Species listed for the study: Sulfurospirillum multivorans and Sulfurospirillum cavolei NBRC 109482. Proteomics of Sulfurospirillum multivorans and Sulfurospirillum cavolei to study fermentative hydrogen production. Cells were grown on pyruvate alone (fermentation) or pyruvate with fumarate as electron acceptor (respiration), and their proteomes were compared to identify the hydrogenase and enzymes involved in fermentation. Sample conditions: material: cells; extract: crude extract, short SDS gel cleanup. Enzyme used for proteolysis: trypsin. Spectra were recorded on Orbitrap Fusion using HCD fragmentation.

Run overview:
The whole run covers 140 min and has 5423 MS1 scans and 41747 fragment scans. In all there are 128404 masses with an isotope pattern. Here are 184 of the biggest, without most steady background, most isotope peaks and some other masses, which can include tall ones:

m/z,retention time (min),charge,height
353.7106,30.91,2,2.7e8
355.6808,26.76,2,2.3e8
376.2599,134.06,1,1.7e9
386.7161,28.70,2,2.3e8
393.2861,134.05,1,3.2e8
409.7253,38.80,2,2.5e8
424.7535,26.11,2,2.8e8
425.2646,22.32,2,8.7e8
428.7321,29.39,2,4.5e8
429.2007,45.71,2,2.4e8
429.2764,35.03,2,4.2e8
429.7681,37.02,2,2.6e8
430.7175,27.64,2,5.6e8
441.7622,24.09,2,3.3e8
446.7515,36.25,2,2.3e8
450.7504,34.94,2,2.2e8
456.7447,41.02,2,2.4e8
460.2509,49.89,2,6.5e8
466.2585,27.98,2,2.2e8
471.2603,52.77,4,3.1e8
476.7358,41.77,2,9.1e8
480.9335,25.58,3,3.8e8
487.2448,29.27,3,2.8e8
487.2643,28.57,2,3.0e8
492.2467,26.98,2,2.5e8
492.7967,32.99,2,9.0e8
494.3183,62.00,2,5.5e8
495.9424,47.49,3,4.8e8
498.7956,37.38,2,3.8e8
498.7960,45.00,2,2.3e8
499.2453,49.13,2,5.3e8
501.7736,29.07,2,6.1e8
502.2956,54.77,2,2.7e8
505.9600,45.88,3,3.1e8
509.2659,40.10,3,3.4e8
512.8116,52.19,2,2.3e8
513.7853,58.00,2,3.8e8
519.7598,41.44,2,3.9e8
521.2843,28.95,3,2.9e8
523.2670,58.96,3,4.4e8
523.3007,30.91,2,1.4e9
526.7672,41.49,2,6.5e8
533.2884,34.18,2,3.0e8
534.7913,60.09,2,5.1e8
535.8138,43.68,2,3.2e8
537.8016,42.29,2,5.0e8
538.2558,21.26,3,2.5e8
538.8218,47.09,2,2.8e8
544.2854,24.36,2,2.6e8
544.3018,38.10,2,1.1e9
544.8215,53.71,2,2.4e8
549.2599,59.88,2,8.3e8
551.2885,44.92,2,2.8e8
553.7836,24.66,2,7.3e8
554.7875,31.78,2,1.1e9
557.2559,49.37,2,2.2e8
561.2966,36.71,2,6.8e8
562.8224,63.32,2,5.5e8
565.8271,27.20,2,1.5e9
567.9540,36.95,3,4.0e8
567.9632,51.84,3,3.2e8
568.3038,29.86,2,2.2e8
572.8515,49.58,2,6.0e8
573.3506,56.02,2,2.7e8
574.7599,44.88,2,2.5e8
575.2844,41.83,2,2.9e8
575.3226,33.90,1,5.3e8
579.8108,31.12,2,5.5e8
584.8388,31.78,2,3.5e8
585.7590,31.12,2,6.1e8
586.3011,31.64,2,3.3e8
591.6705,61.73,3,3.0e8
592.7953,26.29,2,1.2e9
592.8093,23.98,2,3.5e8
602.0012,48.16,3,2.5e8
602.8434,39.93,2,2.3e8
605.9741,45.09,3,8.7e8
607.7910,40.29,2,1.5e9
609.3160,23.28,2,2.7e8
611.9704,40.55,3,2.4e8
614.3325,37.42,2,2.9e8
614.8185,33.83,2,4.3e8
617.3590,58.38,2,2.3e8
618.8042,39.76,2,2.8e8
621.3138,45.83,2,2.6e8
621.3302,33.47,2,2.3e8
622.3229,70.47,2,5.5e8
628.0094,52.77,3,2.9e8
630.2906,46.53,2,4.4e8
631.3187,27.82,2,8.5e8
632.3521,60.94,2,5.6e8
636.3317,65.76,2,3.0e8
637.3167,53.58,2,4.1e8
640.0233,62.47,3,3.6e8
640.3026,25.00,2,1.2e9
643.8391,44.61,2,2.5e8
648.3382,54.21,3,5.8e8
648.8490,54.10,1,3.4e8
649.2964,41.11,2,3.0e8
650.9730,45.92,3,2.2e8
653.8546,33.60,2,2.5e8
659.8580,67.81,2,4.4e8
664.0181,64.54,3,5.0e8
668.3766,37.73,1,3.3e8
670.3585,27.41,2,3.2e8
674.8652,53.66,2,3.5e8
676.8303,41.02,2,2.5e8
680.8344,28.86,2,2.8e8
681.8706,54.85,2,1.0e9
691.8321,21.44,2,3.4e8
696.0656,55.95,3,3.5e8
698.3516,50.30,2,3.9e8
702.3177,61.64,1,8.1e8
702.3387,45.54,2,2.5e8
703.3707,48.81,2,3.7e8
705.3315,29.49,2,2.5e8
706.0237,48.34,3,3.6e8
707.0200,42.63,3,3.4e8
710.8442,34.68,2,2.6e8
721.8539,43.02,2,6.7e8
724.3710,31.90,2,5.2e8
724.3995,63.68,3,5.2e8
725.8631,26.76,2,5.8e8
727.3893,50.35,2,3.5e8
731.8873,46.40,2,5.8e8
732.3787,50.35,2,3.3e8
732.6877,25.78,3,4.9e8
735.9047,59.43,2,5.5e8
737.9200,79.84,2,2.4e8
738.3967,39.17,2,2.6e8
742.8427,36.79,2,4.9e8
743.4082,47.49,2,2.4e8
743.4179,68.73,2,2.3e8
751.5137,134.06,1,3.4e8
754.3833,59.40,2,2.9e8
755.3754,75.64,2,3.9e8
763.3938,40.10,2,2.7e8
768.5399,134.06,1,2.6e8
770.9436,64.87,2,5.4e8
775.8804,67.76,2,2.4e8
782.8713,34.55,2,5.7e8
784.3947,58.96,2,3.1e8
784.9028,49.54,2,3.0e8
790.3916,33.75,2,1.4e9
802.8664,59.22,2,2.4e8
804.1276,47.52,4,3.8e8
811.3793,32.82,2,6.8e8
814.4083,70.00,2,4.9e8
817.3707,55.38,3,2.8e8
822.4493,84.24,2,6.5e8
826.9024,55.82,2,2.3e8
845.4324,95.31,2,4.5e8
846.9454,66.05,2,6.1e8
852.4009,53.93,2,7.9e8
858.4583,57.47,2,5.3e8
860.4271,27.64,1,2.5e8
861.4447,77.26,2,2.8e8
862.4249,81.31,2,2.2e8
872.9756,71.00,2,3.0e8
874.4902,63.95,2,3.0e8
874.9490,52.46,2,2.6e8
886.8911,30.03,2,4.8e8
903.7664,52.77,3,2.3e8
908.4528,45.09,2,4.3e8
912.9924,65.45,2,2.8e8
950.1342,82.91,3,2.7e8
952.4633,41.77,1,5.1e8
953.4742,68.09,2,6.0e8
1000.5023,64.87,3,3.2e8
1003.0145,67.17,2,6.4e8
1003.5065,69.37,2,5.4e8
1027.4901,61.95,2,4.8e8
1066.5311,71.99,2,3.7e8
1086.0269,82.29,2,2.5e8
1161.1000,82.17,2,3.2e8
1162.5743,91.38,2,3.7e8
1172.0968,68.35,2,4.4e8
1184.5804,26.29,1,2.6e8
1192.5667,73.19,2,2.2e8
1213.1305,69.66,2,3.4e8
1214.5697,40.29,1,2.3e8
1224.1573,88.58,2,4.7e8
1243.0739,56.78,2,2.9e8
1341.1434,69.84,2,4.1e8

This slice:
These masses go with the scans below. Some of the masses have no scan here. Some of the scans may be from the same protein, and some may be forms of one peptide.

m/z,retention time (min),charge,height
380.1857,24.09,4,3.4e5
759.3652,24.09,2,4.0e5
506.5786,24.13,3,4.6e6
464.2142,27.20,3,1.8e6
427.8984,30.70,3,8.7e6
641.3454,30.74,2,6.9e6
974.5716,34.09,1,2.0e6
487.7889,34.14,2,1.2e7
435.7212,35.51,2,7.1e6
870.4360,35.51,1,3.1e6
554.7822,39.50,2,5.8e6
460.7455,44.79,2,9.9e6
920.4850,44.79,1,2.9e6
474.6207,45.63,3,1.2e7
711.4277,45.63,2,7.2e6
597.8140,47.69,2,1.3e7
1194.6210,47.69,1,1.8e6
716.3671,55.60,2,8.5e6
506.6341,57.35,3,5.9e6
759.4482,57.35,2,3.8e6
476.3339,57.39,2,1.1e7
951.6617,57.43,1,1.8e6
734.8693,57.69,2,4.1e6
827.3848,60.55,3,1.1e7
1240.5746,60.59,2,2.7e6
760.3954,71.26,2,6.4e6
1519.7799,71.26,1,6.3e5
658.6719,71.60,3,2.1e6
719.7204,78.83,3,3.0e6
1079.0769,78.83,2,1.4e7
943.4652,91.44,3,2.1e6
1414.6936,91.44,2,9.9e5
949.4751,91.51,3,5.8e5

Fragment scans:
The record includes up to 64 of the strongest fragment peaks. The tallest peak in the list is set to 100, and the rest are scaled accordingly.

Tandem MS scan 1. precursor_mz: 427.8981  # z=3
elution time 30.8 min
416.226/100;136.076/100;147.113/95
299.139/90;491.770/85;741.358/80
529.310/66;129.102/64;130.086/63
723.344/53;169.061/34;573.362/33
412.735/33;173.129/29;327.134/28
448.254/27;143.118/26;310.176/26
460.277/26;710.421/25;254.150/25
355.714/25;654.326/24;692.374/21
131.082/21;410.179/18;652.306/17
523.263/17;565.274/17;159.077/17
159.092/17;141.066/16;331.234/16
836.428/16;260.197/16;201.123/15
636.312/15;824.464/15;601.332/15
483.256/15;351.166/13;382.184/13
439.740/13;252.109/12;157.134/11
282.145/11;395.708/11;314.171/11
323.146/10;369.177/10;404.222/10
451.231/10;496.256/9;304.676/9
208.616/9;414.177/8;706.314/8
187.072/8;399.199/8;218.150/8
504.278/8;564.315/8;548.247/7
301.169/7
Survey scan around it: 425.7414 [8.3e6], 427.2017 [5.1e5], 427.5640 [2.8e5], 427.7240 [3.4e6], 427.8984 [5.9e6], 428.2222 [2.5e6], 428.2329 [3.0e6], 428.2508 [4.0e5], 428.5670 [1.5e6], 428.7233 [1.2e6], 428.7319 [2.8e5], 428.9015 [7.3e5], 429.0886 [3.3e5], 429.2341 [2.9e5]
Assignments:
ion	m/z
y1+	147.113
y2+	260.197
y3+	331.234
y4+	460.277
y5+	573.362
y6+	710.421
y6++	355.714
y7+	824.464
y7++	412.735
y8++	448.254
y9++	491.770
b2+	187.072
y1-H2O+	129.102
y1-NH3+	130.086
y7-NH3++	404.222
y8-NH3++	439.740
y9-NH3++	483.256
b2-H2O+	169.061
b3-H2O+	282.145
b4-H2O+	369.177
a2+	159.077
int(IEA)	314.171
int(ANH)	323.146
int(SANH)	410.179
int(HIEA)	451.231
Sequence: EGLSANHIEAIK
Reliability: secure, 99%
Alternative assignments: nothing close

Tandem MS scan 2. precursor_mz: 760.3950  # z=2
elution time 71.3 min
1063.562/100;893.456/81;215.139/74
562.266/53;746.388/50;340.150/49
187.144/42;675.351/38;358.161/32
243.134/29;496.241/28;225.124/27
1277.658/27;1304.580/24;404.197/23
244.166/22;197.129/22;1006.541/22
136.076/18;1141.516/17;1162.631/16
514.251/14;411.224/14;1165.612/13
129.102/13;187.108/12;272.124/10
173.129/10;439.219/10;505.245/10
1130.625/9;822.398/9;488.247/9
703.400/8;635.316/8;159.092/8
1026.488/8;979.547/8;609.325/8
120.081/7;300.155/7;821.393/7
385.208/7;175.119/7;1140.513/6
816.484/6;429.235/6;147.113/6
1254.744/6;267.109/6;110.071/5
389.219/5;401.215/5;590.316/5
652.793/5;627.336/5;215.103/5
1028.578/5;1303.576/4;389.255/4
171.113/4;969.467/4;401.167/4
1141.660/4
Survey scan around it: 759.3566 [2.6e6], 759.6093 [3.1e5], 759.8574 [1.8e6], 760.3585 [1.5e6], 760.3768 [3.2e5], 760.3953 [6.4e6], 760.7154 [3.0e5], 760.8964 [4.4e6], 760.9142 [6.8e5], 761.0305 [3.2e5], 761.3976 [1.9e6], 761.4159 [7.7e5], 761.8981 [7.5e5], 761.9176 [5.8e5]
Assignments:
ion	m/z
y1+	147.113
y2+	244.166
y3+	404.197
y4+	505.245
y5+	562.266
y6+	675.351
y7+	746.388
y8+	893.456
y9+	1006.541
y10+	1063.562
y11+	1162.631
y12+	1277.658
b2+	243.134
b3+	358.161
b5+	514.251
b6+	627.336
y1-H2O+	129.102
b2-H2O+	225.124
b3-H2O+	340.150
b4-H2O+	439.219
b5-H2O+	496.241
b6-H2O+	609.325
a2+	215.139
int(GL)	171.113
int(DV-CO)	187.108
int(DV)	215.103
int(DVG)	272.124
int(IDVG)	385.208
int(GLFA)	389.219
imm. F	120.081
Sequence: EIDVGLFALGTC[+57.0215]PK
Reliability: secure, 99%
Alternative assignments: nothing close
Likely also present: LELGEYLLDTNIK (2+), giving y5+ 590.316, y6+ 703.400, y7+ 816.484, y8+ 979.547, y10+ 1165.612

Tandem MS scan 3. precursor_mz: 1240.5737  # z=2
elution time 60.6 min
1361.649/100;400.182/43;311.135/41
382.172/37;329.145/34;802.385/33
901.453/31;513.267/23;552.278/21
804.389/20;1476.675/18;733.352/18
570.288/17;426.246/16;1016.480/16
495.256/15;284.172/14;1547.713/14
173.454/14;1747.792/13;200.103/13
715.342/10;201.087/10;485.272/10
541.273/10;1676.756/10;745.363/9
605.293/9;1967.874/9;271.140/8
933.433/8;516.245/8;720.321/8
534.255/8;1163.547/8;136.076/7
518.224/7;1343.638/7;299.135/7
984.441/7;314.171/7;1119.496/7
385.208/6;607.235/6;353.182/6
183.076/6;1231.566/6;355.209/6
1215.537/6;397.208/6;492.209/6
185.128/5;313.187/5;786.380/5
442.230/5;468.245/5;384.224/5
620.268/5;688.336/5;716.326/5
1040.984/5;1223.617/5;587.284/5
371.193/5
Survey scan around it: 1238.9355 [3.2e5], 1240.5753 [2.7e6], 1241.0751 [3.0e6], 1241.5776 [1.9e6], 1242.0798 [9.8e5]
Assignments:
ion	m/z
y2+	284.172
y3+	355.209
y4+	426.246
y5+	541.273
y6+	688.336
y7+	745.363
y8+	802.385
y9+	901.453
y10+	1016.480
y11+	1163.547
y13+	1361.649
y14+	1476.675
y15+	1547.713
y16+	1676.756
y17+	1747.792
y19+	1967.874
y19++	984.441
y20++	1040.984
b2+	201.087
b3+	329.145
b4+	400.182
b5+	513.267
b6+	570.288
b7+	733.352
b8+	804.389
b9+	933.433
b11+	1119.496
y13-H2O+	1343.638
b2-H2O+	183.076
b3-H2O+	311.135
b4-H2O+	382.172
b5-H2O+	495.256
b6-H2O+	552.278
b7-H2O+	715.342
b7-NH3+	716.326
b8-H2O+	786.380
a5+	485.272
prec-H2O++	1231.566
int(AL)	185.128
int(AQ)	200.103
int(AQA)	271.140
int(QAL)	313.187
int(AQAL)	384.224
imm. Y	136.076
Sequence: EAQALGYAEADPTFDVGGFDAAHK
Reliability: secure, 99%
Alternative assignments: nothing close

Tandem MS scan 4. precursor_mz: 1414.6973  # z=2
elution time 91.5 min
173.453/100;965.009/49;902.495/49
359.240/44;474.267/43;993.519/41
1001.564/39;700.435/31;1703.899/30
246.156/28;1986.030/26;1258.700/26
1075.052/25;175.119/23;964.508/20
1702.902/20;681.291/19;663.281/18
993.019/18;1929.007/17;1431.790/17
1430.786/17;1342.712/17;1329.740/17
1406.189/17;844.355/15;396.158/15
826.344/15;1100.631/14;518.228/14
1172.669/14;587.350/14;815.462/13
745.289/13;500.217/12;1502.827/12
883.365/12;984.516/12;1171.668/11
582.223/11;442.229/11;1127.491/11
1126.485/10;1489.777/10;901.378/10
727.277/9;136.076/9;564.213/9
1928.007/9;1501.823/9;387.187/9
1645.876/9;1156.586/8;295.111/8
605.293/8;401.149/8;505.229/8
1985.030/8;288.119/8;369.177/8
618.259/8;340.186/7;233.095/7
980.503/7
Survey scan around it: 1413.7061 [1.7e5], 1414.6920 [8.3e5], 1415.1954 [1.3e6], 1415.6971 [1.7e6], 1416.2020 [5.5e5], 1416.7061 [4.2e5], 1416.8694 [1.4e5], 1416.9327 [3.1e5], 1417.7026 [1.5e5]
Assignments:
ion	m/z
y1+	175.119
y2+	246.156
y3+	359.240
y4+	474.267
y5+	587.350
y6+	700.435
y7+	815.462
y8+	902.495
y9+	1001.564
y10+	1100.631
y11+	1171.668
y12+	1258.700
y13+	1329.740
y14+	1430.786
y15+	1501.823
y17+	1645.876
y18+	1702.902
y21+	1928.007
y21++	964.508
y22+	1985.030
y22++	993.019
b4+	387.187
b5+	518.228
b6+	681.291
b7+	844.355
b8+	901.378
b11+	1126.485
b4-H2O+	369.177
b5-H2O+	500.217
b6-H2O+	663.281
b7-H2O+	826.344
b8-H2O+	883.365
prec-NH3++	1406.189
int(TM)	233.095
int(GET)	288.119
int(MY)	295.111
int(TMY)	396.158
imm. Y	136.076
y22++ iso1	993.519
b11+ iso1	1127.491
y11+ iso1	1172.669
y14+ iso1	1431.790
y15+ iso1	1502.827
y18+ iso1	1703.899
y21+ iso1	1929.007
Sequence: VGETMYYGPGAGGSATASAVVSDLIDIAR
Reliability: secure, 99%
Alternative assignments: nothing close

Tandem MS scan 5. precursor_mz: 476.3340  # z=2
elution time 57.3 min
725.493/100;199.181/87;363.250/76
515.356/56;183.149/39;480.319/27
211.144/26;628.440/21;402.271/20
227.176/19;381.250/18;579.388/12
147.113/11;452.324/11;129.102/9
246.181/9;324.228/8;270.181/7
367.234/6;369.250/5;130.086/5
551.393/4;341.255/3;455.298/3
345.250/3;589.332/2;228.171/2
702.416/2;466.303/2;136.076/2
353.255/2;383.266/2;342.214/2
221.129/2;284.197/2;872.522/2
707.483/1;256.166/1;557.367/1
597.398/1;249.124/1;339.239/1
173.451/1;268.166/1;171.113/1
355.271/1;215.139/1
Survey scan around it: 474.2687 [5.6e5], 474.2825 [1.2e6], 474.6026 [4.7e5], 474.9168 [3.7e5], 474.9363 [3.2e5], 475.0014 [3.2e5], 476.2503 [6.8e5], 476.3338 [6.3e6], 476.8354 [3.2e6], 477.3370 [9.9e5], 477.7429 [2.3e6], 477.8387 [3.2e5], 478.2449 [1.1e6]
Assignments:
ion	m/z
y1+	147.113
y2+	246.181
y3+	345.250
y4+	402.271
y5+	515.356
y6+	628.440
y7+	725.493
y7++	363.250
b2+	227.176
b3+	324.228
y1-H2O+	129.102
y1-NH3+	130.086
y2-H2O+	228.171
a2+	199.181
int(IG)	171.113
int(IP-CO)	183.149
int(IP)	211.144
int(GVV)	256.166
int(IGV)	270.181
int(IIG)	284.197
int(IGVV)	369.250
int(PIIG)	381.250
int(IIGV)	383.266
int(PIIGV)	480.319
int(PIIGVV)	579.388
Sequence: IIPIIGVVK
Reliability: secure, 99%
Alternative assignments: nothing close

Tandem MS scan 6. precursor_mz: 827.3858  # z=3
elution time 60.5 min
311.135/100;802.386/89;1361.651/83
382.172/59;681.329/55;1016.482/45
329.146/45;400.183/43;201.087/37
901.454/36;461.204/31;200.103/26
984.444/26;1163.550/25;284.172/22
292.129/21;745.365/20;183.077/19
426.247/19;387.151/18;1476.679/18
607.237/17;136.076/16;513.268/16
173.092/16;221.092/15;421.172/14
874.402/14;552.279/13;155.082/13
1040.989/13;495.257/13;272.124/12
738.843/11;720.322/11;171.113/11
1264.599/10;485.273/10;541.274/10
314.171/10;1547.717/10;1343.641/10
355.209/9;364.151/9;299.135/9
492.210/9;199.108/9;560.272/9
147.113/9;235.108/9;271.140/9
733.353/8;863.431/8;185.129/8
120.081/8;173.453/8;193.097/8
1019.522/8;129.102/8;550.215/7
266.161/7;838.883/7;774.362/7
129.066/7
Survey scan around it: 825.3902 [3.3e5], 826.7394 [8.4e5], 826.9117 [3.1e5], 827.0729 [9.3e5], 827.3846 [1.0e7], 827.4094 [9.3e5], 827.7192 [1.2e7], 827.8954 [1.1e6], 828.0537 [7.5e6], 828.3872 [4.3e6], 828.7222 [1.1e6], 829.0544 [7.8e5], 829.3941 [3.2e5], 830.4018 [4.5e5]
The same neutral mass as scan 3, at another charge and at about the same time. Recurring here: that scan's y9+, y10+, y11+, y13+, y14+, y15+, y19++ and y20++.
Assignments:
ion	m/z
y1+	147.113
y2+	284.172
y3+	355.209
y4+	426.247
y5+	541.274
y5++	271.140
y7+	745.365
y8+	802.386
y9+	901.454
y10+	1016.482
y11+	1163.550
y12+	1264.599
y13+	1361.651
y13++	681.329
y14+	1476.679
y14++	738.843
y15+	1547.717
y15++	774.362
y16++	838.883
y17++	874.402
y19++	984.444
y20++	1040.989
b2+	201.087
b3+	329.146
b4+	400.183
b5+	513.268
b7+	733.353
y1-H2O+	129.102
y2-H2O+	266.161
y13-H2O+	1343.641
b2-H2O+	183.077
b3-H2O+	311.135
b4-H2O+	382.172
b5-H2O+	495.257
b6-H2O+	552.279
a2+	173.092
a5+	485.273
int(LG)	171.113
int(AL)	185.129
int(GY-CO)	193.097
int(PT)	199.108
int(AQ)	200.103
int(GY)	221.092
int(YA)	235.108
int(AEA)	272.124
int(GYA)	292.129
int(YAE)	364.151
int(AEAD)	387.151
int(GYAE)	421.172
int(DPTF)	461.204
int(PTFDV)	560.272
imm. F	120.081
imm. Y	136.076
Sequence: EAQALGYAEADPTFDVGGFDAAHK
Reliability: secure, 99%
Alternative assignments: nothing close

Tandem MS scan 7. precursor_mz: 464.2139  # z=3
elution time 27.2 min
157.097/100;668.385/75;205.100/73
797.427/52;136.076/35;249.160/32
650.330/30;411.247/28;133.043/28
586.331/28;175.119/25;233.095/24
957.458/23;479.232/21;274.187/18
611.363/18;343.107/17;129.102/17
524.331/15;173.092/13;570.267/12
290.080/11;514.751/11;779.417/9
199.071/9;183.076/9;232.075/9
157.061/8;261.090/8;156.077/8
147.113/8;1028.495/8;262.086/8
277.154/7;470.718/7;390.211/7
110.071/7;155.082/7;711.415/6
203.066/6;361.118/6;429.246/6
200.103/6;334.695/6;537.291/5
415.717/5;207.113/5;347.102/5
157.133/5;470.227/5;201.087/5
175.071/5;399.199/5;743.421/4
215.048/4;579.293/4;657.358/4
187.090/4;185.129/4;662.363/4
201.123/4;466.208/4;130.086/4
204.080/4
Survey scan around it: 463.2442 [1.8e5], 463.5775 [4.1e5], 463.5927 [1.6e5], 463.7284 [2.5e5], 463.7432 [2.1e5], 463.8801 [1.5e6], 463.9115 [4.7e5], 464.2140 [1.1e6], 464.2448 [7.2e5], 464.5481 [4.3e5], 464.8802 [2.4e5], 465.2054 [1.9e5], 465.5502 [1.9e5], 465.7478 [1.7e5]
Assignments:
ion	m/z
y1+	175.119
y2+	274.187
y3+	411.247
y4+	524.331
y5+	611.363
y6+	668.385
y6++	334.695
y7+	797.427
y8+	957.458
y8++	479.232
y9+	1028.495
y9++	514.751
b2+	233.095
y7-H2O+	779.417
y7-H2O++	390.211
y8-H2O++	470.227
y8-NH3++	470.718
y10-H2O++	570.267
a2+	205.100
int(EA-CO)	173.092
int(EA-H2O)	183.076
int(EA)	201.087
int(SL)	201.123
int(AC[+57.0215]-CO)	204.080
int(AC[+57.0215])	232.075
int(ME)	261.090
int(C[+57.0215]E-CO)	262.086
int(C[+57.0215]E)	290.080
int(EAC[+57.0215]-H2O)	343.107
int(C[+57.0215]EG)	347.102
int(EAC[+57.0215])	361.118
imm. H	110.071
imm. C(cam)	133.043
Sequence: TMEAC[+57.0215]EGSLHVR picked at isotope +1
Reliability: secure, 99%
Alternative assignments: nothing close

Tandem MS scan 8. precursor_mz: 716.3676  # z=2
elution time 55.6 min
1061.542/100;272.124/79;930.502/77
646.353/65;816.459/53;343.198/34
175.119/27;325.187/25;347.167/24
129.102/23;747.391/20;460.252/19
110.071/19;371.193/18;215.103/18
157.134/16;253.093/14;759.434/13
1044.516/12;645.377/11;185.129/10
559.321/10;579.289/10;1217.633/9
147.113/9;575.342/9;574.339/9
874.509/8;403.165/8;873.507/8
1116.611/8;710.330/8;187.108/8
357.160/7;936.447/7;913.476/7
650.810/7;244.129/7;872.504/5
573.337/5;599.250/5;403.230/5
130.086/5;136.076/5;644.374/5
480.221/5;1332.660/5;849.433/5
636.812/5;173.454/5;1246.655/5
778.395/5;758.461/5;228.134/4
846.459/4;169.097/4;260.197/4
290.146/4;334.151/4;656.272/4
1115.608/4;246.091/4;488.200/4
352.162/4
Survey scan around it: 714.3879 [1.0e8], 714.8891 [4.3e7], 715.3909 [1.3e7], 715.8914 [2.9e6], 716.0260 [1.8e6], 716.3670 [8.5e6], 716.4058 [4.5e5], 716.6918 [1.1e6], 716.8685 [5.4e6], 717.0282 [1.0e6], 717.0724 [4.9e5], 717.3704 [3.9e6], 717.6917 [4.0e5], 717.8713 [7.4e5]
Assignments:
ion	m/z
y1+	175.119
y2+	290.146
y3+	347.167
y4+	460.252
y5+	559.321
y6+	646.353
y7+	759.434
y8+	816.459
y9+	930.502
y10+	1061.542
y12+	1217.633
y13+	1332.660
b2+	215.103
b3+	272.124
b4+	371.193
y9-NH3+	913.476
y10-NH3+	1044.516
b6-NH3+	599.250
b7-NH3+	656.272
a2+	187.108
a3+	244.129
a4+	343.198
int(MN)	246.091
int(DGVM)	403.165
Sequence: VDGVMNGISVIGDR
Reliability: secure, 99%
Alternative assignments: nothing close

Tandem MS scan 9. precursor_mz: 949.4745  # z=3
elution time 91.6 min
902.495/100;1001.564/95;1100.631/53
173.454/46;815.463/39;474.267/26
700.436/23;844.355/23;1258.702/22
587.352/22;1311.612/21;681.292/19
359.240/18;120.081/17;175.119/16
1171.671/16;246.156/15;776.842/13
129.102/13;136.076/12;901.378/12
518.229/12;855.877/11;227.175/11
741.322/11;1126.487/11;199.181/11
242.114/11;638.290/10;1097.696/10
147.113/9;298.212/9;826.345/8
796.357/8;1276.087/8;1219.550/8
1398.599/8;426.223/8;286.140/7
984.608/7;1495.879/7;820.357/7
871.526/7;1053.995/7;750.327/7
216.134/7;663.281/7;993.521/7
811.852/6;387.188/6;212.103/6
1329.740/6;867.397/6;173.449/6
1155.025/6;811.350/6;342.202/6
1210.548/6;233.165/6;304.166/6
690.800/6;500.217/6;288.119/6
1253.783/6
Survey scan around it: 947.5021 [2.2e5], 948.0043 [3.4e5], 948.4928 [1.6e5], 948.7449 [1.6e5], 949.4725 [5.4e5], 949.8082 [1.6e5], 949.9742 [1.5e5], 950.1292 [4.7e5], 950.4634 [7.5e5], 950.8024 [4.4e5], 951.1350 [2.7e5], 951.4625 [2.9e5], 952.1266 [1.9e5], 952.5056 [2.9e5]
Assignments:
ion	m/z
y1+	175.119
y2+	246.156
y3+	359.240
y4+	474.267
y5+	587.352
y6+	700.436
y7+	815.463
y8+	902.495
y9+	1001.564
y10+	1100.631
y11+	1171.671
y12+	1258.702
y13+	1329.740
b3+	286.140
b4+	387.188
b5+	518.229
b6+	681.292
b7+	844.355
b8+	901.378
b5-H2O+	500.217
b6-H2O+	663.281
b7-H2O+	826.345
a2+	129.102
int(LI-CO)	199.181
int(LI)	227.175
int(P[+15.9949]GA)	242.114
int(GET)	288.119
int(DLI)	342.202
imm. Y	136.076
Sequence: VGETMYYGP[+15.9949]GAGGSATASAVVSDLIDIAR picked at isotope +2
Reliability: probable, 90%
Alternative assignments: nothing close

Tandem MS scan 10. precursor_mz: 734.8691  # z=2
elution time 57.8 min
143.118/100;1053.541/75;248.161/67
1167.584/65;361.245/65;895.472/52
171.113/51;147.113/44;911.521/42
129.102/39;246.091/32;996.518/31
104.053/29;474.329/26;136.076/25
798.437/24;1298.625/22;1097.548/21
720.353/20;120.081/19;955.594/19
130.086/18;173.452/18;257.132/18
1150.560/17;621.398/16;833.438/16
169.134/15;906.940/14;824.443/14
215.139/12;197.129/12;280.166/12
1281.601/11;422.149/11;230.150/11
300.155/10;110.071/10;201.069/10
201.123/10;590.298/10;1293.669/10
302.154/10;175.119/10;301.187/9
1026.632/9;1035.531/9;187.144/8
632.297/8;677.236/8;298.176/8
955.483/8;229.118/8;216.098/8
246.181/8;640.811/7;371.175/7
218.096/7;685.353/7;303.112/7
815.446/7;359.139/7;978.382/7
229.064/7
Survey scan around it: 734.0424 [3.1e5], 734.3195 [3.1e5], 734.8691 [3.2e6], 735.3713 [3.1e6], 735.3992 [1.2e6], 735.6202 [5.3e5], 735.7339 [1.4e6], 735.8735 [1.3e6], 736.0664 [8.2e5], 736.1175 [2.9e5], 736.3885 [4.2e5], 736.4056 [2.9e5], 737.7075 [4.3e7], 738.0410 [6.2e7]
Assignments:
ion	m/z
y1+	147.113
y2+	248.161
y3+	361.245
y4+	474.329
y5+	621.398
y7+	895.472
y8+	996.518
y9+	1053.541
y10+	1167.584
y11+	1298.625
b2+	171.113
b3+	302.154
y1-H2O+	129.102
y1-NH3+	130.086
y2-H2O+	230.150
y9-H2O+	1035.531
y10-NH3+	1150.560
y11-NH3+	1281.601
y11-H2O++	640.811
b9-NH3+	978.382
a2+	143.118
int(LT-CO)	187.144
int(LT-H2O)	197.129
int(LT)	215.139
int(MN-CO)	218.096
int(MN)	246.091
int(MNG)	303.112
int(C[+57.0215]NF)	422.149
imm. M	104.053
imm. F	120.081
Sequence: GIMNGTC[+57.0215]NFILTK
Reliability: secure, 99%
Alternative assignments: nothing close
Likely also present: AGIAKEDILPVTYINSSADVK (3+), giving y2+ 246.181, b7+ 685.353, y7+ 720.353, b8+ 798.437, y8+ 833.438, b9+ 911.521, y10+ 1097.548, y12+ 1293.669

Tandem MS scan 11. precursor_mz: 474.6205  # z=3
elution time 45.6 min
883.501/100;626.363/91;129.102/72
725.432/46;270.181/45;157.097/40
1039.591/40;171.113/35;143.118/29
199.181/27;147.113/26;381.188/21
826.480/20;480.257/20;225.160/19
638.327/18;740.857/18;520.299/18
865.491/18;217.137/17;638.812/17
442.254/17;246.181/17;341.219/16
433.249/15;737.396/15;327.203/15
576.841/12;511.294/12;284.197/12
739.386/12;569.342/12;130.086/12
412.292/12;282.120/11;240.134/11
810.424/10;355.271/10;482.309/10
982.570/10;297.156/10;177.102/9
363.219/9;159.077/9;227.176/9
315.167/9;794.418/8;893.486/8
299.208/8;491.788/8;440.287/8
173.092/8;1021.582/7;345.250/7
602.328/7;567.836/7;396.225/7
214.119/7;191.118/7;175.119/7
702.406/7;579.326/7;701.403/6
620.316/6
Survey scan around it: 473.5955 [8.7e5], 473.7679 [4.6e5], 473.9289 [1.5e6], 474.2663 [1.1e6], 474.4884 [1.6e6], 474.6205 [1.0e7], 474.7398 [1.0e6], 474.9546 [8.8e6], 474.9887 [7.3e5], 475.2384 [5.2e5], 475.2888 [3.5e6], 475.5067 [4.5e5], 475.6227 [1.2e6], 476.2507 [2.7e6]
Assignments:
ion	m/z
y1+	147.113
y2+	246.181
y3+	345.250
y4+	482.309
y5+	569.342
y6+	626.363
y7+	725.432
y7++	363.219
y8+	826.480
y9+	883.501
y9++	442.254
y10+	982.570
y10++	491.788
y11+	1039.591
y11++	520.299
y12++	576.841
b2+	157.097
b3+	270.181
b5+	440.287
y1-NH3+	130.086
y9-H2O+	865.491
y9-H2O++	433.249
y11-H2O+	1021.582
y11-H2O++	511.294
y12-H2O++	567.836
a2+	129.102
a5+	412.292
int(GI-CO)	143.118
int(GT)	159.077
int(GI)	171.113
int(II-CO)	199.181
int(GVG)	214.119
int(II)	227.176
int(GSH)	282.120
int(GII)	284.197
int(GVGT)	315.167
int(IGVG)	327.203
int(GIIG)	341.219
int(VGSH)	381.188
Sequence: VGIIGVGTVGSHVVK
Reliability: secure, 99%
Alternative assignments: nothing close

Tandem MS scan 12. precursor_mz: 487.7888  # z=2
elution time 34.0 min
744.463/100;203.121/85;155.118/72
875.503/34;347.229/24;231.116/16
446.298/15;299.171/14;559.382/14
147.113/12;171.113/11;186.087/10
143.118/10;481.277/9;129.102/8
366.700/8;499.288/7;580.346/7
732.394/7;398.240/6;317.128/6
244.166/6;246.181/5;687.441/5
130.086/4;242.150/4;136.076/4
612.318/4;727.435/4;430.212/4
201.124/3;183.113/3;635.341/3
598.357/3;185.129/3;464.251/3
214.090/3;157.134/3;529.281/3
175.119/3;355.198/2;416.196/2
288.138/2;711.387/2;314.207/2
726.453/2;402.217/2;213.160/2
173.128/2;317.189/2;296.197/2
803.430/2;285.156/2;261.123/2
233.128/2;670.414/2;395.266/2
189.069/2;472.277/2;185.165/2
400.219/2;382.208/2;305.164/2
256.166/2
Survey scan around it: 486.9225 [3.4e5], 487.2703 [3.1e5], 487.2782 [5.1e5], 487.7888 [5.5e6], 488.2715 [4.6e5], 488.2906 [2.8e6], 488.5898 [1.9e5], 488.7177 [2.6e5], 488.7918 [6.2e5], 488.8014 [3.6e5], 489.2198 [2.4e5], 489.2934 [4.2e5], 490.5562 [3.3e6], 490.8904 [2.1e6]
Assignments:
ion	m/z
y1+	147.113
y2+	246.181
y3+	347.229
y4+	446.298
y5+	559.382
y6+	687.441
y7+	744.463
y8+	875.503
b2+	231.116
b3+	288.138
b4+	416.196
b5+	529.281
y1-H2O+	129.102
y1-NH3+	130.086
y6-NH3+	670.414
y7-H2O+	726.453
y7-NH3+	727.435
b7-H2O+	711.387
a2+	203.121
int(VT-CO)	173.128
int(VT-H2O)	183.113
int(IV-CO)	185.165
int(GQ)	186.087
int(MG)	189.069
int(VT)	201.124
int(IV)	213.160
int(IVT-H2O)	296.197
int(GQI)	299.171
int(IVT)	314.207
int(MGQ)	317.128
int(GQIV)	398.240
int(MGQI)	430.212
Sequence: VMGQIVTVK
Reliability: secure, 99%
Alternative assignments: nothing close
Likely also present: GLAPYVEPK (2+), giving b2+ 171.113, b3+ 242.150, y2+ 244.166, y4+ 472.277, y5+ 635.341, y6+ 732.394, y7+ 803.430

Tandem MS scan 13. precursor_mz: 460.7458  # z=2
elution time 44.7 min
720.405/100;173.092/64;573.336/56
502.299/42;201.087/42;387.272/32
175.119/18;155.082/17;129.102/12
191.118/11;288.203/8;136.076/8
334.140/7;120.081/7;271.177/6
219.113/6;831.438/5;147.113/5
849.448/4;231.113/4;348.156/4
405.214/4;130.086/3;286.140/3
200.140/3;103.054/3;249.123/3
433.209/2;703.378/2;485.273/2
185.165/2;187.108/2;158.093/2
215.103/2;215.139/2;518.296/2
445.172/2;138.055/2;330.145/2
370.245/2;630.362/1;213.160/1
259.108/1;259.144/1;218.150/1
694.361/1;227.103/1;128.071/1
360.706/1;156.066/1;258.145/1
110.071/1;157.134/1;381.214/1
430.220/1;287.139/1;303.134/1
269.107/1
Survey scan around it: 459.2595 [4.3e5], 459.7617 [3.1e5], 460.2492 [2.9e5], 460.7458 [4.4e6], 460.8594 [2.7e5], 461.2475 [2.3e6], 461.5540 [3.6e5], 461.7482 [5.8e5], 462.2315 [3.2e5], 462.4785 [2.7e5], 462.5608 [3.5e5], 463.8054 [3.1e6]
Assignments:
ion	m/z
y1+	175.119
y2+	288.203
y3+	387.272
y4+	502.299
y5+	573.336
y6+	720.405
y6++	360.706
y7+	849.448
b2+	201.087
b3+	348.156
y1-NH3+	158.093
y2-NH3+	271.177
y3-NH3+	370.245
y4-NH3+	485.273
y6-NH3+	703.378
y7-H2O+	831.438
b3-H2O+	330.145
a2+	173.092
int(VL-CO)	185.165
int(DV-CO)	187.108
int(FA-CO)	191.118
int(VL)	213.160
int(DV)	215.103
int(FA)	219.113
int(ADV)	286.140
int(FAD)	334.140
int(FADV)	433.209
imm. F	120.081
Sequence: AEFADVLR
Reliability: secure, 99%
Alternative assignments: nothing close

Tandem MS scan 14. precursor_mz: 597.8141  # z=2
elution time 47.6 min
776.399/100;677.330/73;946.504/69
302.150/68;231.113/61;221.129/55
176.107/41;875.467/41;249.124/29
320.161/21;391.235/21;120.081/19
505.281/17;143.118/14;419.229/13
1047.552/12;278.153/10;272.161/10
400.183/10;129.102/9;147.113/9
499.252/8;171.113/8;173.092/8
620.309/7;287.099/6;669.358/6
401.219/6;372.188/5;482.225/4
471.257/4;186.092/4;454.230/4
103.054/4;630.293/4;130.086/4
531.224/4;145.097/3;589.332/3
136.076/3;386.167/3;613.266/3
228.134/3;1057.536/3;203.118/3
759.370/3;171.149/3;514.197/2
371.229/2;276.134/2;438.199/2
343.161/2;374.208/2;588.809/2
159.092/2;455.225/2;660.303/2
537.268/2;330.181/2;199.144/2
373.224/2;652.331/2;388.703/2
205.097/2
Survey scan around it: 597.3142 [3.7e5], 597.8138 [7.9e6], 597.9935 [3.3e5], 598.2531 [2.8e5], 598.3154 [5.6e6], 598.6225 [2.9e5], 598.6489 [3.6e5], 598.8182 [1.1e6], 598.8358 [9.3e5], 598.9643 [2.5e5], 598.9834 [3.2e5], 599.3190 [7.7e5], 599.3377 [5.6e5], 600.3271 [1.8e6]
Assignments:
ion	m/z
y1+	147.113
y2+	278.153
y3+	391.235
y4+	505.281
y5+	620.309
y6+	677.330
y7+	776.399
y7++	388.703
y8+	875.467
y9+	946.504
y10+	1047.552
b2+	249.124
b3+	320.161
b4+	419.229
y1-H2O+	129.102
y1-NH3+	130.086
y3-NH3+	374.208
y6-NH3+	660.303
y7-NH3+	759.370
b2-H2O+	231.113
b3-H2O+	302.150
b4-H2O+	401.219
a2+	221.129
prec-H2O++	588.809
int(AV-CO)	143.118
int(TA-CO)	145.097
int(AV)	171.113
int(VV-CO)	171.149
int(TA)	173.092
int(VV)	199.144
int(NL)	228.134
int(TAV)	272.161
int(GDN)	287.099
int(DNL)	343.161
int(TAVV)	371.229
int(VGDN)	386.167
int(GDNL)	400.183
imm. F	120.081
Sequence: FTAVVGDNLMK
Reliability: secure, 99%
Alternative assignments: nothing close

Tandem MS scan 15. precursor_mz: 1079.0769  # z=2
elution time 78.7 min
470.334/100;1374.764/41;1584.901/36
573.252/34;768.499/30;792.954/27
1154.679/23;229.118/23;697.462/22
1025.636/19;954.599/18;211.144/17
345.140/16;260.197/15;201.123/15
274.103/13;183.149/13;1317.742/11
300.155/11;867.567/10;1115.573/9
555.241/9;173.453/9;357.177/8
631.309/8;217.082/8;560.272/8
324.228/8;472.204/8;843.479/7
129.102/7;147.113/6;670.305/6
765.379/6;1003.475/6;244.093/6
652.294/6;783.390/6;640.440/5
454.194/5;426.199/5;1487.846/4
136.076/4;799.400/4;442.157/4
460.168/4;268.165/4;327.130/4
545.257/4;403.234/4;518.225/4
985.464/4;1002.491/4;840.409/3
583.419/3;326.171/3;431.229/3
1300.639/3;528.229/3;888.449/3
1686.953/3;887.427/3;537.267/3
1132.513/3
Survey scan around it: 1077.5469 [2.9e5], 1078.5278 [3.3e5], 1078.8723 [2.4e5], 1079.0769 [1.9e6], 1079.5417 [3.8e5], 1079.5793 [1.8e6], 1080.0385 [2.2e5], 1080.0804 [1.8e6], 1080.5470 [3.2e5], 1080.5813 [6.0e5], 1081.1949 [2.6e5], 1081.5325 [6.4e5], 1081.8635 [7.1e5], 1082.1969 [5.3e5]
Assignments:
ion	m/z
y1+	147.113
y2+	260.197
y4+	470.334
y5+	583.419
y6+	640.440
y7+	697.462
y8+	768.499
y9+	867.567
y10+	954.599
y11+	1025.636
y12+	1154.679
y13+	1317.742
y14+	1374.764
y15+	1487.846
y16+	1584.901
y16++	792.954
y17++	843.479
b2+	229.118
b3+	300.155
b4+	357.177
b5+	472.204
b6+	573.252
b7+	670.305
b8+	783.390
b9+	840.409
b10+	1003.475
b11+	1132.513
y1-H2O+	129.102
b5-H2O+	454.194
b6-H2O+	555.241
b7-H2O+	652.294
b8-H2O+	765.379
b10-H2O+	985.464
a2+	201.123
a6+	545.257
int(PI-CO)	183.149
int(PI)	211.144
int(DT)	217.082
int(AGD)	244.093
int(PIG)	268.165
int(GDT)	274.103
int(IPI)	324.228
int(AGDT)	345.140
int(PIGY)	431.229
int(PIGYE)	560.272
int(PIGYEA)	631.309
imm. Y	136.076
Sequence: DLAGDTPIGYEASVAGGIPIIK
Reliability: secure, 99%
Alternative assignments: nothing close

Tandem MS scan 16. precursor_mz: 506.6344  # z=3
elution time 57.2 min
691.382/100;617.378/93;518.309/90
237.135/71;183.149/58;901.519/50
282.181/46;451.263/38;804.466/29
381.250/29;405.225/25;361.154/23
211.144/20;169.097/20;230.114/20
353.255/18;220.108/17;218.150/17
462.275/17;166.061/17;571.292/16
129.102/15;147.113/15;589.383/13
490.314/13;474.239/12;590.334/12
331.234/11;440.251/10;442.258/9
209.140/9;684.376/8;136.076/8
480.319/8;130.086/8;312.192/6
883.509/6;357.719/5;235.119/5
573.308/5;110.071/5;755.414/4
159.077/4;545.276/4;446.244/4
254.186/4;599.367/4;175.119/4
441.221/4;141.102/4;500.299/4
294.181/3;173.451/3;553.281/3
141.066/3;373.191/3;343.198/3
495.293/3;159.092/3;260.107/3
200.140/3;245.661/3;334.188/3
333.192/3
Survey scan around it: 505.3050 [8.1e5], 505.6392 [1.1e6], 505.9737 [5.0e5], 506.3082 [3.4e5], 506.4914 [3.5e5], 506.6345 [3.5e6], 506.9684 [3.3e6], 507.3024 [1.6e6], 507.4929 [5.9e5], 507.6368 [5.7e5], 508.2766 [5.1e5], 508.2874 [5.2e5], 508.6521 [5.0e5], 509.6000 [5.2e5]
Assignments:
ion	m/z
y1+	147.113
y2+	218.150
y3+	331.234
y4+	462.275
y5+	590.334
y6+	691.382
y7+	804.466
y8+	901.519
y8++	451.263
b2+	237.135
b3+	334.188
b4+	405.225
b5+	518.309
b6+	617.378
b7++	357.719
y1-H2O+	129.102
y1-NH3+	130.086
y2-H2O+	200.140
y5-NH3+	573.308
y8-H2O+	883.509
y8-H2O++	442.258
b5-H2O+	500.299
b6-H2O+	599.367
a2+	209.140
a5+	490.314
a6+	589.383
int(PA-CO)	141.102
int(PA)	169.097
int(PI-CO)	183.149
int(PI)	211.144
int(TQ)	230.114
int(HP)	235.119
int(QM)	260.107
int(PAL)	282.181
int(PIT-H2O)	294.181
int(PIT)	312.192
int(ITQ)	343.198
int(TQM)	361.154
int(QMI)	373.191
int(PALV)	381.250
int(PITQ)	440.251
int(ITQM)	474.239
int(PITQM)	571.292
int(PITQMI)	684.376
imm. H	110.071
Sequence: VHPALVPITQMIAK
Reliability: secure, 99%
Alternative assignments: nothing close

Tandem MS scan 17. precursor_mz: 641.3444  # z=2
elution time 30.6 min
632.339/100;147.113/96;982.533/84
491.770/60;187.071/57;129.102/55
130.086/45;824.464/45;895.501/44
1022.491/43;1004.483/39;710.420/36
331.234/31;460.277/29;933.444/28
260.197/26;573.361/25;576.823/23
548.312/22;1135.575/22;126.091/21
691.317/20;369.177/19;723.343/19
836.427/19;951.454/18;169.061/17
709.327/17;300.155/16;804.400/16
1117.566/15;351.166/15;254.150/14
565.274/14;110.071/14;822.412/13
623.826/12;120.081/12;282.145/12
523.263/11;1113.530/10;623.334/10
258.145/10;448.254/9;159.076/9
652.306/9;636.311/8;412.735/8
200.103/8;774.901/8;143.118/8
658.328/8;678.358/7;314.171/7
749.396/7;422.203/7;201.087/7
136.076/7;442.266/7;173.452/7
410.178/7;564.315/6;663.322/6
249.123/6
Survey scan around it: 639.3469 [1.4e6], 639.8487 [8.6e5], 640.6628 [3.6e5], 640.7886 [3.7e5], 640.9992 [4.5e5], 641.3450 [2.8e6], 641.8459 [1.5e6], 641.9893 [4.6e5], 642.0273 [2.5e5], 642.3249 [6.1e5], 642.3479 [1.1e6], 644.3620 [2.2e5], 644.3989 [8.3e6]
The same neutral mass as scan 1, at another charge and at about the same time. The peaks in common include scan 1's y3+, y4+, y5+, y6+, y7+, y7++, y8++ and y9++.
Assignments:
ion	m/z
y1+	147.113
y2+	260.197
y3+	331.234
y4+	460.277
y5+	573.361
y6+	710.420
y7+	824.464
y7++	412.735
y8+	895.501
y8++	448.254
y9+	982.533
y9++	491.770
y10++	548.312
y11++	576.823
b2+	187.071
b3+	300.155
b7+	709.327
b8+	822.412
b9+	951.454
b10+	1022.491
b11+	1135.575
y1-H2O+	129.102
y1-NH3+	130.086
y4-H2O+	442.266
b2-H2O+	169.061
b3-H2O+	282.145
b4-H2O+	369.177
b7-H2O+	691.317
b8-H2O+	804.400
b9-H2O+	933.444
b10-H2O+	1004.483
b11-H2O+	1117.566
a2+	159.076
prec-H2O++	632.339
int(EA)	201.087
int(GLS)	258.145
int(IEA)	314.171
int(SANH)	410.178
imm. H	110.071
Sequence: EGLSANHIEAIK
Reliability: secure, 99%
Alternative assignments: nothing close

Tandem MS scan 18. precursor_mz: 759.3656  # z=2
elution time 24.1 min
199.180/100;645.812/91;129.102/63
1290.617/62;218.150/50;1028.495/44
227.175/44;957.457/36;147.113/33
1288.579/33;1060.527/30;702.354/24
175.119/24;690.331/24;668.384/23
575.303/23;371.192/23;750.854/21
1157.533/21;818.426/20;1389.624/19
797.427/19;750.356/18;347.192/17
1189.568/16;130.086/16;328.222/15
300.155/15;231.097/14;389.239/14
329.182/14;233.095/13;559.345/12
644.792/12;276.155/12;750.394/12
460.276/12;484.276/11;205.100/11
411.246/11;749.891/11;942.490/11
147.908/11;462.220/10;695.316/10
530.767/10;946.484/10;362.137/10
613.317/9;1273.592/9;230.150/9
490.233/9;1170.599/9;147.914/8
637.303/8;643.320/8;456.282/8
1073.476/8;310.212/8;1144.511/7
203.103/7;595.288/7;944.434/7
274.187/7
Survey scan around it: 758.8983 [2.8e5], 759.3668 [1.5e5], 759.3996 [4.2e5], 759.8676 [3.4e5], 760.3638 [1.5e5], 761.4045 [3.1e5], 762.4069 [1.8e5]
Assignments:
ion	m/z
y1+	175.119
y2+	274.187
y3+	411.246
y6+	668.384
y7+	797.427
y8+	957.457
y9+	1028.495
y10+	1157.533
y11+	1288.579
y11++	644.792
y12+	1389.624
y12++	695.316
b2+	230.150
b4+	490.233
prec-H2O++	750.356
prec-NH3++	750.854
int(TME)	362.137
Sequence: KTMEAC[+57.0215]EGSLHVR
Reliability: secure, 99%
Alternative assignments: nothing close

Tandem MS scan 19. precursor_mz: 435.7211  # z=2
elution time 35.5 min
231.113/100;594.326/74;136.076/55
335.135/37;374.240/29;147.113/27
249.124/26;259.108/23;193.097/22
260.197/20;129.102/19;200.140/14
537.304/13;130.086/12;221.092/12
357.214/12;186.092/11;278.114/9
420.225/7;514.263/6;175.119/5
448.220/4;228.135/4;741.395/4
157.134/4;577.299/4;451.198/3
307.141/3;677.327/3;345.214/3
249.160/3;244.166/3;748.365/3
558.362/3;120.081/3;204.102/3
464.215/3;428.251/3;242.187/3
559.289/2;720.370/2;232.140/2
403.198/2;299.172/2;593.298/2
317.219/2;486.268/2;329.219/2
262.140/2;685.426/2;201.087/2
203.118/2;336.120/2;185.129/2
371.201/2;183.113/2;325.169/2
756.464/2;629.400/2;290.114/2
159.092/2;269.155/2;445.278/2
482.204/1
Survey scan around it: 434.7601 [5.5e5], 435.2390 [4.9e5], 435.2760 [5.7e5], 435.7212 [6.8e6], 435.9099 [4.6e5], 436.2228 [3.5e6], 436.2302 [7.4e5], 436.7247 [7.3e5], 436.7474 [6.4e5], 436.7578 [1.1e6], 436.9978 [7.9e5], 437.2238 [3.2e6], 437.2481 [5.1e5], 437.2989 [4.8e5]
Assignments:
ion	m/z
y1+	147.113
y2+	260.197
y3+	374.240
y4+	537.304
y4++	269.155
y5+	594.326
y6+	741.395
y6++	371.201
y1-H2O+	129.102
y1-NH3+	130.086
y2-H2O+	242.187
y3-NH3+	357.214
y5-NH3+	577.299
b2-H2O+	259.108
a2+	249.124
int(GY-CO)	193.097
int(NI-CO)	200.140
int(GY)	221.092
int(NI)	228.135
int(YN)	278.114
int(GYN)	335.135
int(GYNI)	448.220
int(FGYN)	482.204
imm. F	120.081
imm. Y	136.076
Sequence: EFGYNIK
Reliability: secure, 99%
Alternative assignments: nothing close
Likely also present: LRDEYALQGIK (3+), giving y3+ 317.219, y4+ 445.278, b4+ 514.263, y5+ 558.362, y6+ 629.400, b5+ 677.327, b6+ 748.365

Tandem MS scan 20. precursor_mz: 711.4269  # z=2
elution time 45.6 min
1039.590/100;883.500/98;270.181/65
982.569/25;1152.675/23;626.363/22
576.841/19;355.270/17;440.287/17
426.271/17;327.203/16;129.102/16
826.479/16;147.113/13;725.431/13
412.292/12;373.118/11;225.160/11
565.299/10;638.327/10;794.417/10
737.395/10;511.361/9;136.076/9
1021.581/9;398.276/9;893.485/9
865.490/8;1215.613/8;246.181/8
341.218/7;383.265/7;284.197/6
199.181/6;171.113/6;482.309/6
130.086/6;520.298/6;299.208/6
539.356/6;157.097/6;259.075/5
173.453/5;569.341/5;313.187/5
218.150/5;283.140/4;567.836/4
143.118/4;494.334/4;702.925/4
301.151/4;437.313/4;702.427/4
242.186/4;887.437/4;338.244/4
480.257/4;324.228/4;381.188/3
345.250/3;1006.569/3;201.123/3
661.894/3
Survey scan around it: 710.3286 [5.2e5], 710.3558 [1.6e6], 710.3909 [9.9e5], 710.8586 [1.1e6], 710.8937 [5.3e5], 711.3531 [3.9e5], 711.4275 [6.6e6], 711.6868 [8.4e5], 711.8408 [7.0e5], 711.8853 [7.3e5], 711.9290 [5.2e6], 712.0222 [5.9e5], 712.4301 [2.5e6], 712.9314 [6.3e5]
Same neutral mass as scan 11, at another charge and at about the same time. Recurring here: scan 11's y6+, y7+, y8+, y9+, y10+, y11+, y11++ and y12++.
Assignments:
ion	m/z
y1+	147.113
y2+	246.181
y3+	345.250
y4+	482.309
y5+	569.341
y6+	626.363
y7+	725.431
y8+	826.479
y9+	883.500
y10+	982.569
y11+	1039.590
y11++	520.298
y12+	1152.675
y12++	576.841
y14++	661.894
b2+	157.097
b3+	270.181
b4+	383.265
b5+	440.287
b6+	539.356
y1-NH3+	130.086
y9-H2O+	865.490
y11-H2O+	1021.581
y12-H2O++	567.836
a2+	129.102
a3+	242.186
a4+	355.270
a5+	412.292
a6+	511.361
prec-H2O++	702.427
int(GI-CO)	143.118
int(GI)	171.113
int(TV)	201.123
int(GII)	284.197
int(IGVG)	327.203
int(GIIG)	341.218
int(VGSH)	381.188
prec-H2O++ iso1	702.925
Sequence: VGIIGVGTVGSHVVK
Reliability: secure, 99%
Alternative assignments: nothing close

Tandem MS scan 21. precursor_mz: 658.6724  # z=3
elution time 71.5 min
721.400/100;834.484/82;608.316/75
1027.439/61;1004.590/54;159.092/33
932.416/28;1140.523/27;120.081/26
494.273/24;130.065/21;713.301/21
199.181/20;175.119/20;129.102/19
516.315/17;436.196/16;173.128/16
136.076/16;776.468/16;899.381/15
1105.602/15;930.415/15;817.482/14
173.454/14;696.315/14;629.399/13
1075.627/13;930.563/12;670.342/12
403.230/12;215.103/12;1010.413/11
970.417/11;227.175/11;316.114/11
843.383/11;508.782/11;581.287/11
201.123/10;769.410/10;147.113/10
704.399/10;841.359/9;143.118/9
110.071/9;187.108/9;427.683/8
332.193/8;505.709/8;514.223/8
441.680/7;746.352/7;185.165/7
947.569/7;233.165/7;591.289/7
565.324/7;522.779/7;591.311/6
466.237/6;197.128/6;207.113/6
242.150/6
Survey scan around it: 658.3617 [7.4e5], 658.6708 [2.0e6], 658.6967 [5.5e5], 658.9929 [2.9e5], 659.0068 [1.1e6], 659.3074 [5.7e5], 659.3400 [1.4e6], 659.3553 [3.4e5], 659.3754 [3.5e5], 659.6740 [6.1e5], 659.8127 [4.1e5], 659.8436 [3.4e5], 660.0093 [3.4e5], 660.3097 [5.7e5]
Assignments:
ion	m/z
y1+	175.119
y4+	494.273
y5+	608.316
y6+	721.400
y7+	834.484
y8+	947.569
y9+	1004.590
y10+	1075.627
b6+	713.301
b7+	899.381
b8+	970.417
b9+	1027.439
b9++	514.223
b10+	1140.523
y5-NH3+	591.289
b7-NH3++	441.680
b9-NH3+	1010.413
b9-NH3++	505.709
int(II-CO)	199.181
int(II)	227.175
int(AGI)	242.150
imm. H	110.071
imm. F	120.081
imm. Y	136.076
imm. W	159.092
Sequence: FAHENNWAGIIINGYVR
Reliability: secure, 99%
Alternative assignments: nothing close

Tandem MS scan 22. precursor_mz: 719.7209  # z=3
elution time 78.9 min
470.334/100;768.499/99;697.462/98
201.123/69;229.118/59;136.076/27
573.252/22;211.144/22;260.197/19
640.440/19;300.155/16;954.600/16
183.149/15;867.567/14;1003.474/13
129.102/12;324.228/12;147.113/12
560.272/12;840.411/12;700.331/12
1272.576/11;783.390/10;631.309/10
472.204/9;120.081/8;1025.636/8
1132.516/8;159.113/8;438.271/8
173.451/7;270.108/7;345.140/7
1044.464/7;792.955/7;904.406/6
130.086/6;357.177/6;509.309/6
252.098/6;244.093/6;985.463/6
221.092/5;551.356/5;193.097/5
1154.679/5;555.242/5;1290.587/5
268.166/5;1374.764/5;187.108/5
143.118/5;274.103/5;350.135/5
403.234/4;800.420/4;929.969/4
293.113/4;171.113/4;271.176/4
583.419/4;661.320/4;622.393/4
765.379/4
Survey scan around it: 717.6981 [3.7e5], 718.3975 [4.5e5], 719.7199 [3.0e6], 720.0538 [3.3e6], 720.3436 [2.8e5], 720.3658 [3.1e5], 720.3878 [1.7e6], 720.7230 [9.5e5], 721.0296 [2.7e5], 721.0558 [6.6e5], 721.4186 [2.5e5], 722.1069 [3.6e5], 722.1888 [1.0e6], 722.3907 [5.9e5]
Same neutral mass as scan 15, in a different charge state and at about the same time. Shared peaks include that scan's y7+, y8+, y9+, y10+, y11+, y12+, y14+ and y16++.
Assignments:
ion	m/z
y1+	147.113
y2+	260.197
y4+	470.334
y5+	583.419
y6+	640.440
y7+	697.462
y8+	768.499
y9+	867.567
y10+	954.600
y11+	1025.636
y12+	1154.679
y14+	1374.764
y16++	792.955
b2+	229.118
b3+	300.155
b4+	357.177
b5+	472.204
b6+	573.252
b8+	783.390
b9+	840.411
b10+	1003.474
b11+	1132.516
b13+	1290.587
y1-H2O+	129.102
y1-NH3+	130.086
b6-H2O+	555.242
b8-H2O+	765.379
b10-H2O+	985.463
b13-H2O+	1272.576
a2+	201.123
int(IG-CO)	143.118
int(SV-CO)	159.113
int(IG)	171.113
int(PI-CO)	183.149
int(SV)	187.108
int(GY-CO)	193.097
int(PI)	211.144
int(GY)	221.092
int(AGD)	244.093
int(PIG)	268.166
int(GDT)	274.103
int(YE)	293.113
int(IPI)	324.228
int(AGDT)	345.140
int(GYE)	350.135
int(PIGYE)	560.272
int(PIGYEA)	631.309
imm. Y	136.076
Sequence: DLAGDTPIGYEASVAGGIPIIK
Reliability: secure, 99%
Alternative assignments: nothing close

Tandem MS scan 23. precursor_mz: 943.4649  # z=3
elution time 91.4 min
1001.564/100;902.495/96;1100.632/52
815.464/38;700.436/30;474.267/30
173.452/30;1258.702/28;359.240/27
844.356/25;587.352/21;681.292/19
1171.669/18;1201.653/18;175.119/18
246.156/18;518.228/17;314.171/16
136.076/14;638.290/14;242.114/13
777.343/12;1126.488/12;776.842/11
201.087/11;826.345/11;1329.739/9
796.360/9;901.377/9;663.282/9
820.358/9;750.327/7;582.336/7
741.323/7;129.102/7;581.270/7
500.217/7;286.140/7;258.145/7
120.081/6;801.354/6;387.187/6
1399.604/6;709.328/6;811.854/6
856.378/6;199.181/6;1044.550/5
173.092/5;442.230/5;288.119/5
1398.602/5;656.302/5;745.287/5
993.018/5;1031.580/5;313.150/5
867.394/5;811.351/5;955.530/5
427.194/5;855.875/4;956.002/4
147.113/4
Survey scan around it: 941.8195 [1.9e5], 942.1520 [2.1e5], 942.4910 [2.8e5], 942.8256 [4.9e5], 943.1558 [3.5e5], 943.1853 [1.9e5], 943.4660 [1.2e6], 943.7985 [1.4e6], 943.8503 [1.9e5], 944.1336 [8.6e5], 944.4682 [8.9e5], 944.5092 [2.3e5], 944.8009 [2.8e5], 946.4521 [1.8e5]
The same neutral mass as scan 4, in a different charge state and at about the same time. The peaks in common include scan 4's y7+, y8+, y9+, y10+, y11+, y12+, y13+ and y22++.
Assignments:
ion	m/z
y1+	175.119
y2+	246.156
y3+	359.240
y4+	474.267
y5+	587.352
y6+	700.436
y7+	815.464
y8+	902.495
y9+	1001.564
y10+	1100.632
y11+	1171.669
y12+	1258.702
y13+	1329.739
y22++	993.018
b3+	286.140
b4+	387.187
b5+	518.228
b6+	681.292
b7+	844.356
b8+	901.377
b11+	1126.488
b15+	1398.602
y21-NH3++	956.002
b5-H2O+	500.217
b6-H2O+	663.282
b7-H2O+	826.345
a2+	129.102
a3+	258.145
int(AT)	173.092
int(GET)	288.119
int(PGAGGS)	427.194
imm. Y	136.076
b15+ iso1	1399.604
Sequence: VGETMYYGPGAGGSATASAVVSDLIDIAR
Reliability: secure, 99%
Alternative assignments: nothing close

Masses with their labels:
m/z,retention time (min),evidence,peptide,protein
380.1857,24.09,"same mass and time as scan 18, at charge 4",KTMEAC[+57.0215]EGSLHVR,rraA
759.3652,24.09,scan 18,KTMEAC[+57.0215]EGSLHVR,rraA
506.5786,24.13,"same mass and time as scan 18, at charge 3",KTMEAC[+57.0215]EGSLHVR,rraA
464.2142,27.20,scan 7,TMEAC[+57.0215]EGSLHVR picked at isotope +1,rraA
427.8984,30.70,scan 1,EGLSANHIEAIK,hom
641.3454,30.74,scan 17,EGLSANHIEAIK,hom
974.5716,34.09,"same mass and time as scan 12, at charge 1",VMGQIVTVK,rraA
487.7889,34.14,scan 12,VMGQIVTVK,rraA
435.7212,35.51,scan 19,EFGYNIK,hom
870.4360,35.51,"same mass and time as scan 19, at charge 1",EFGYNIK,hom
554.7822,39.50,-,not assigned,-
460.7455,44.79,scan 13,AEFADVLR,hom
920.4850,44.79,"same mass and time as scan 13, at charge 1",AEFADVLR,hom
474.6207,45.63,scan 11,VGIIGVGTVGSHVVK,hom
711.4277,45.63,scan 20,VGIIGVGTVGSHVVK,hom
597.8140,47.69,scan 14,FTAVVGDNLMK,rraA
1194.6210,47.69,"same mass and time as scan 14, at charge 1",FTAVVGDNLMK,rraA
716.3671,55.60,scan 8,VDGVMNGISVIGDR,hom
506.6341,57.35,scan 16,VHPALVPITQMIAK,hom
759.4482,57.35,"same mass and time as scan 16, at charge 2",VHPALVPITQMIAK,hom
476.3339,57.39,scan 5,IIPIIGVVK,hom
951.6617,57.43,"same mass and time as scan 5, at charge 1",IIPIIGVVK,hom
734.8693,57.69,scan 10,GIMNGTC[+57.0215]NFILTK,hom
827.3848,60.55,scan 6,EAQALGYAEADPTFDVGGFDAAHK,hom
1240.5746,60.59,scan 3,EAQALGYAEADPTFDVGGFDAAHK,hom
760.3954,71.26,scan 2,EIDVGLFALGTC[+57.0215]PK,rraA
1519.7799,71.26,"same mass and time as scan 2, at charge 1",EIDVGLFALGTC[+57.0215]PK,rraA
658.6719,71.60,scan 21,FAHENNWAGIIINGYVR,rraA
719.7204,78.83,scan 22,DLAGDTPIGYEASVAGGIPIIK,hom
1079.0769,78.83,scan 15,DLAGDTPIGYEASVAGGIPIIK,hom
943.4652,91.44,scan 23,VGETMYYGPGAGGSATASAVVSDLIDIAR,hom
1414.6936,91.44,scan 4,VGETMYYGPGAGGSATASAVVSDLIDIAR,hom
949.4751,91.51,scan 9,VGETMYYGP[+15.9949]GAGGSATASAVVSDLIDIAR picked at isotope +2,hom

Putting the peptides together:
- Scans 1, 3, 4, 5, 6, 8, 9, 10, 11, 13, 15, 16, 17, 19, 20, 22 and 23: 11 peptides of Homoserine dehydrogenase (hom, A0AA86AKZ4). These scans cover residues 4-18, 35-43, 112-133, 137-161, 167-198, 234-240 and 256-312 of its 423 residues.
- Scans 2, 7, 12, 14, 18 and 21: 6 peptides of 4-hydroxy-4-methyl-2-oxoglutarate aldolase (rraA, A0AA86AMS2). These scans cover residues 32-40, 69-96 and 103-129 of its 159 residues.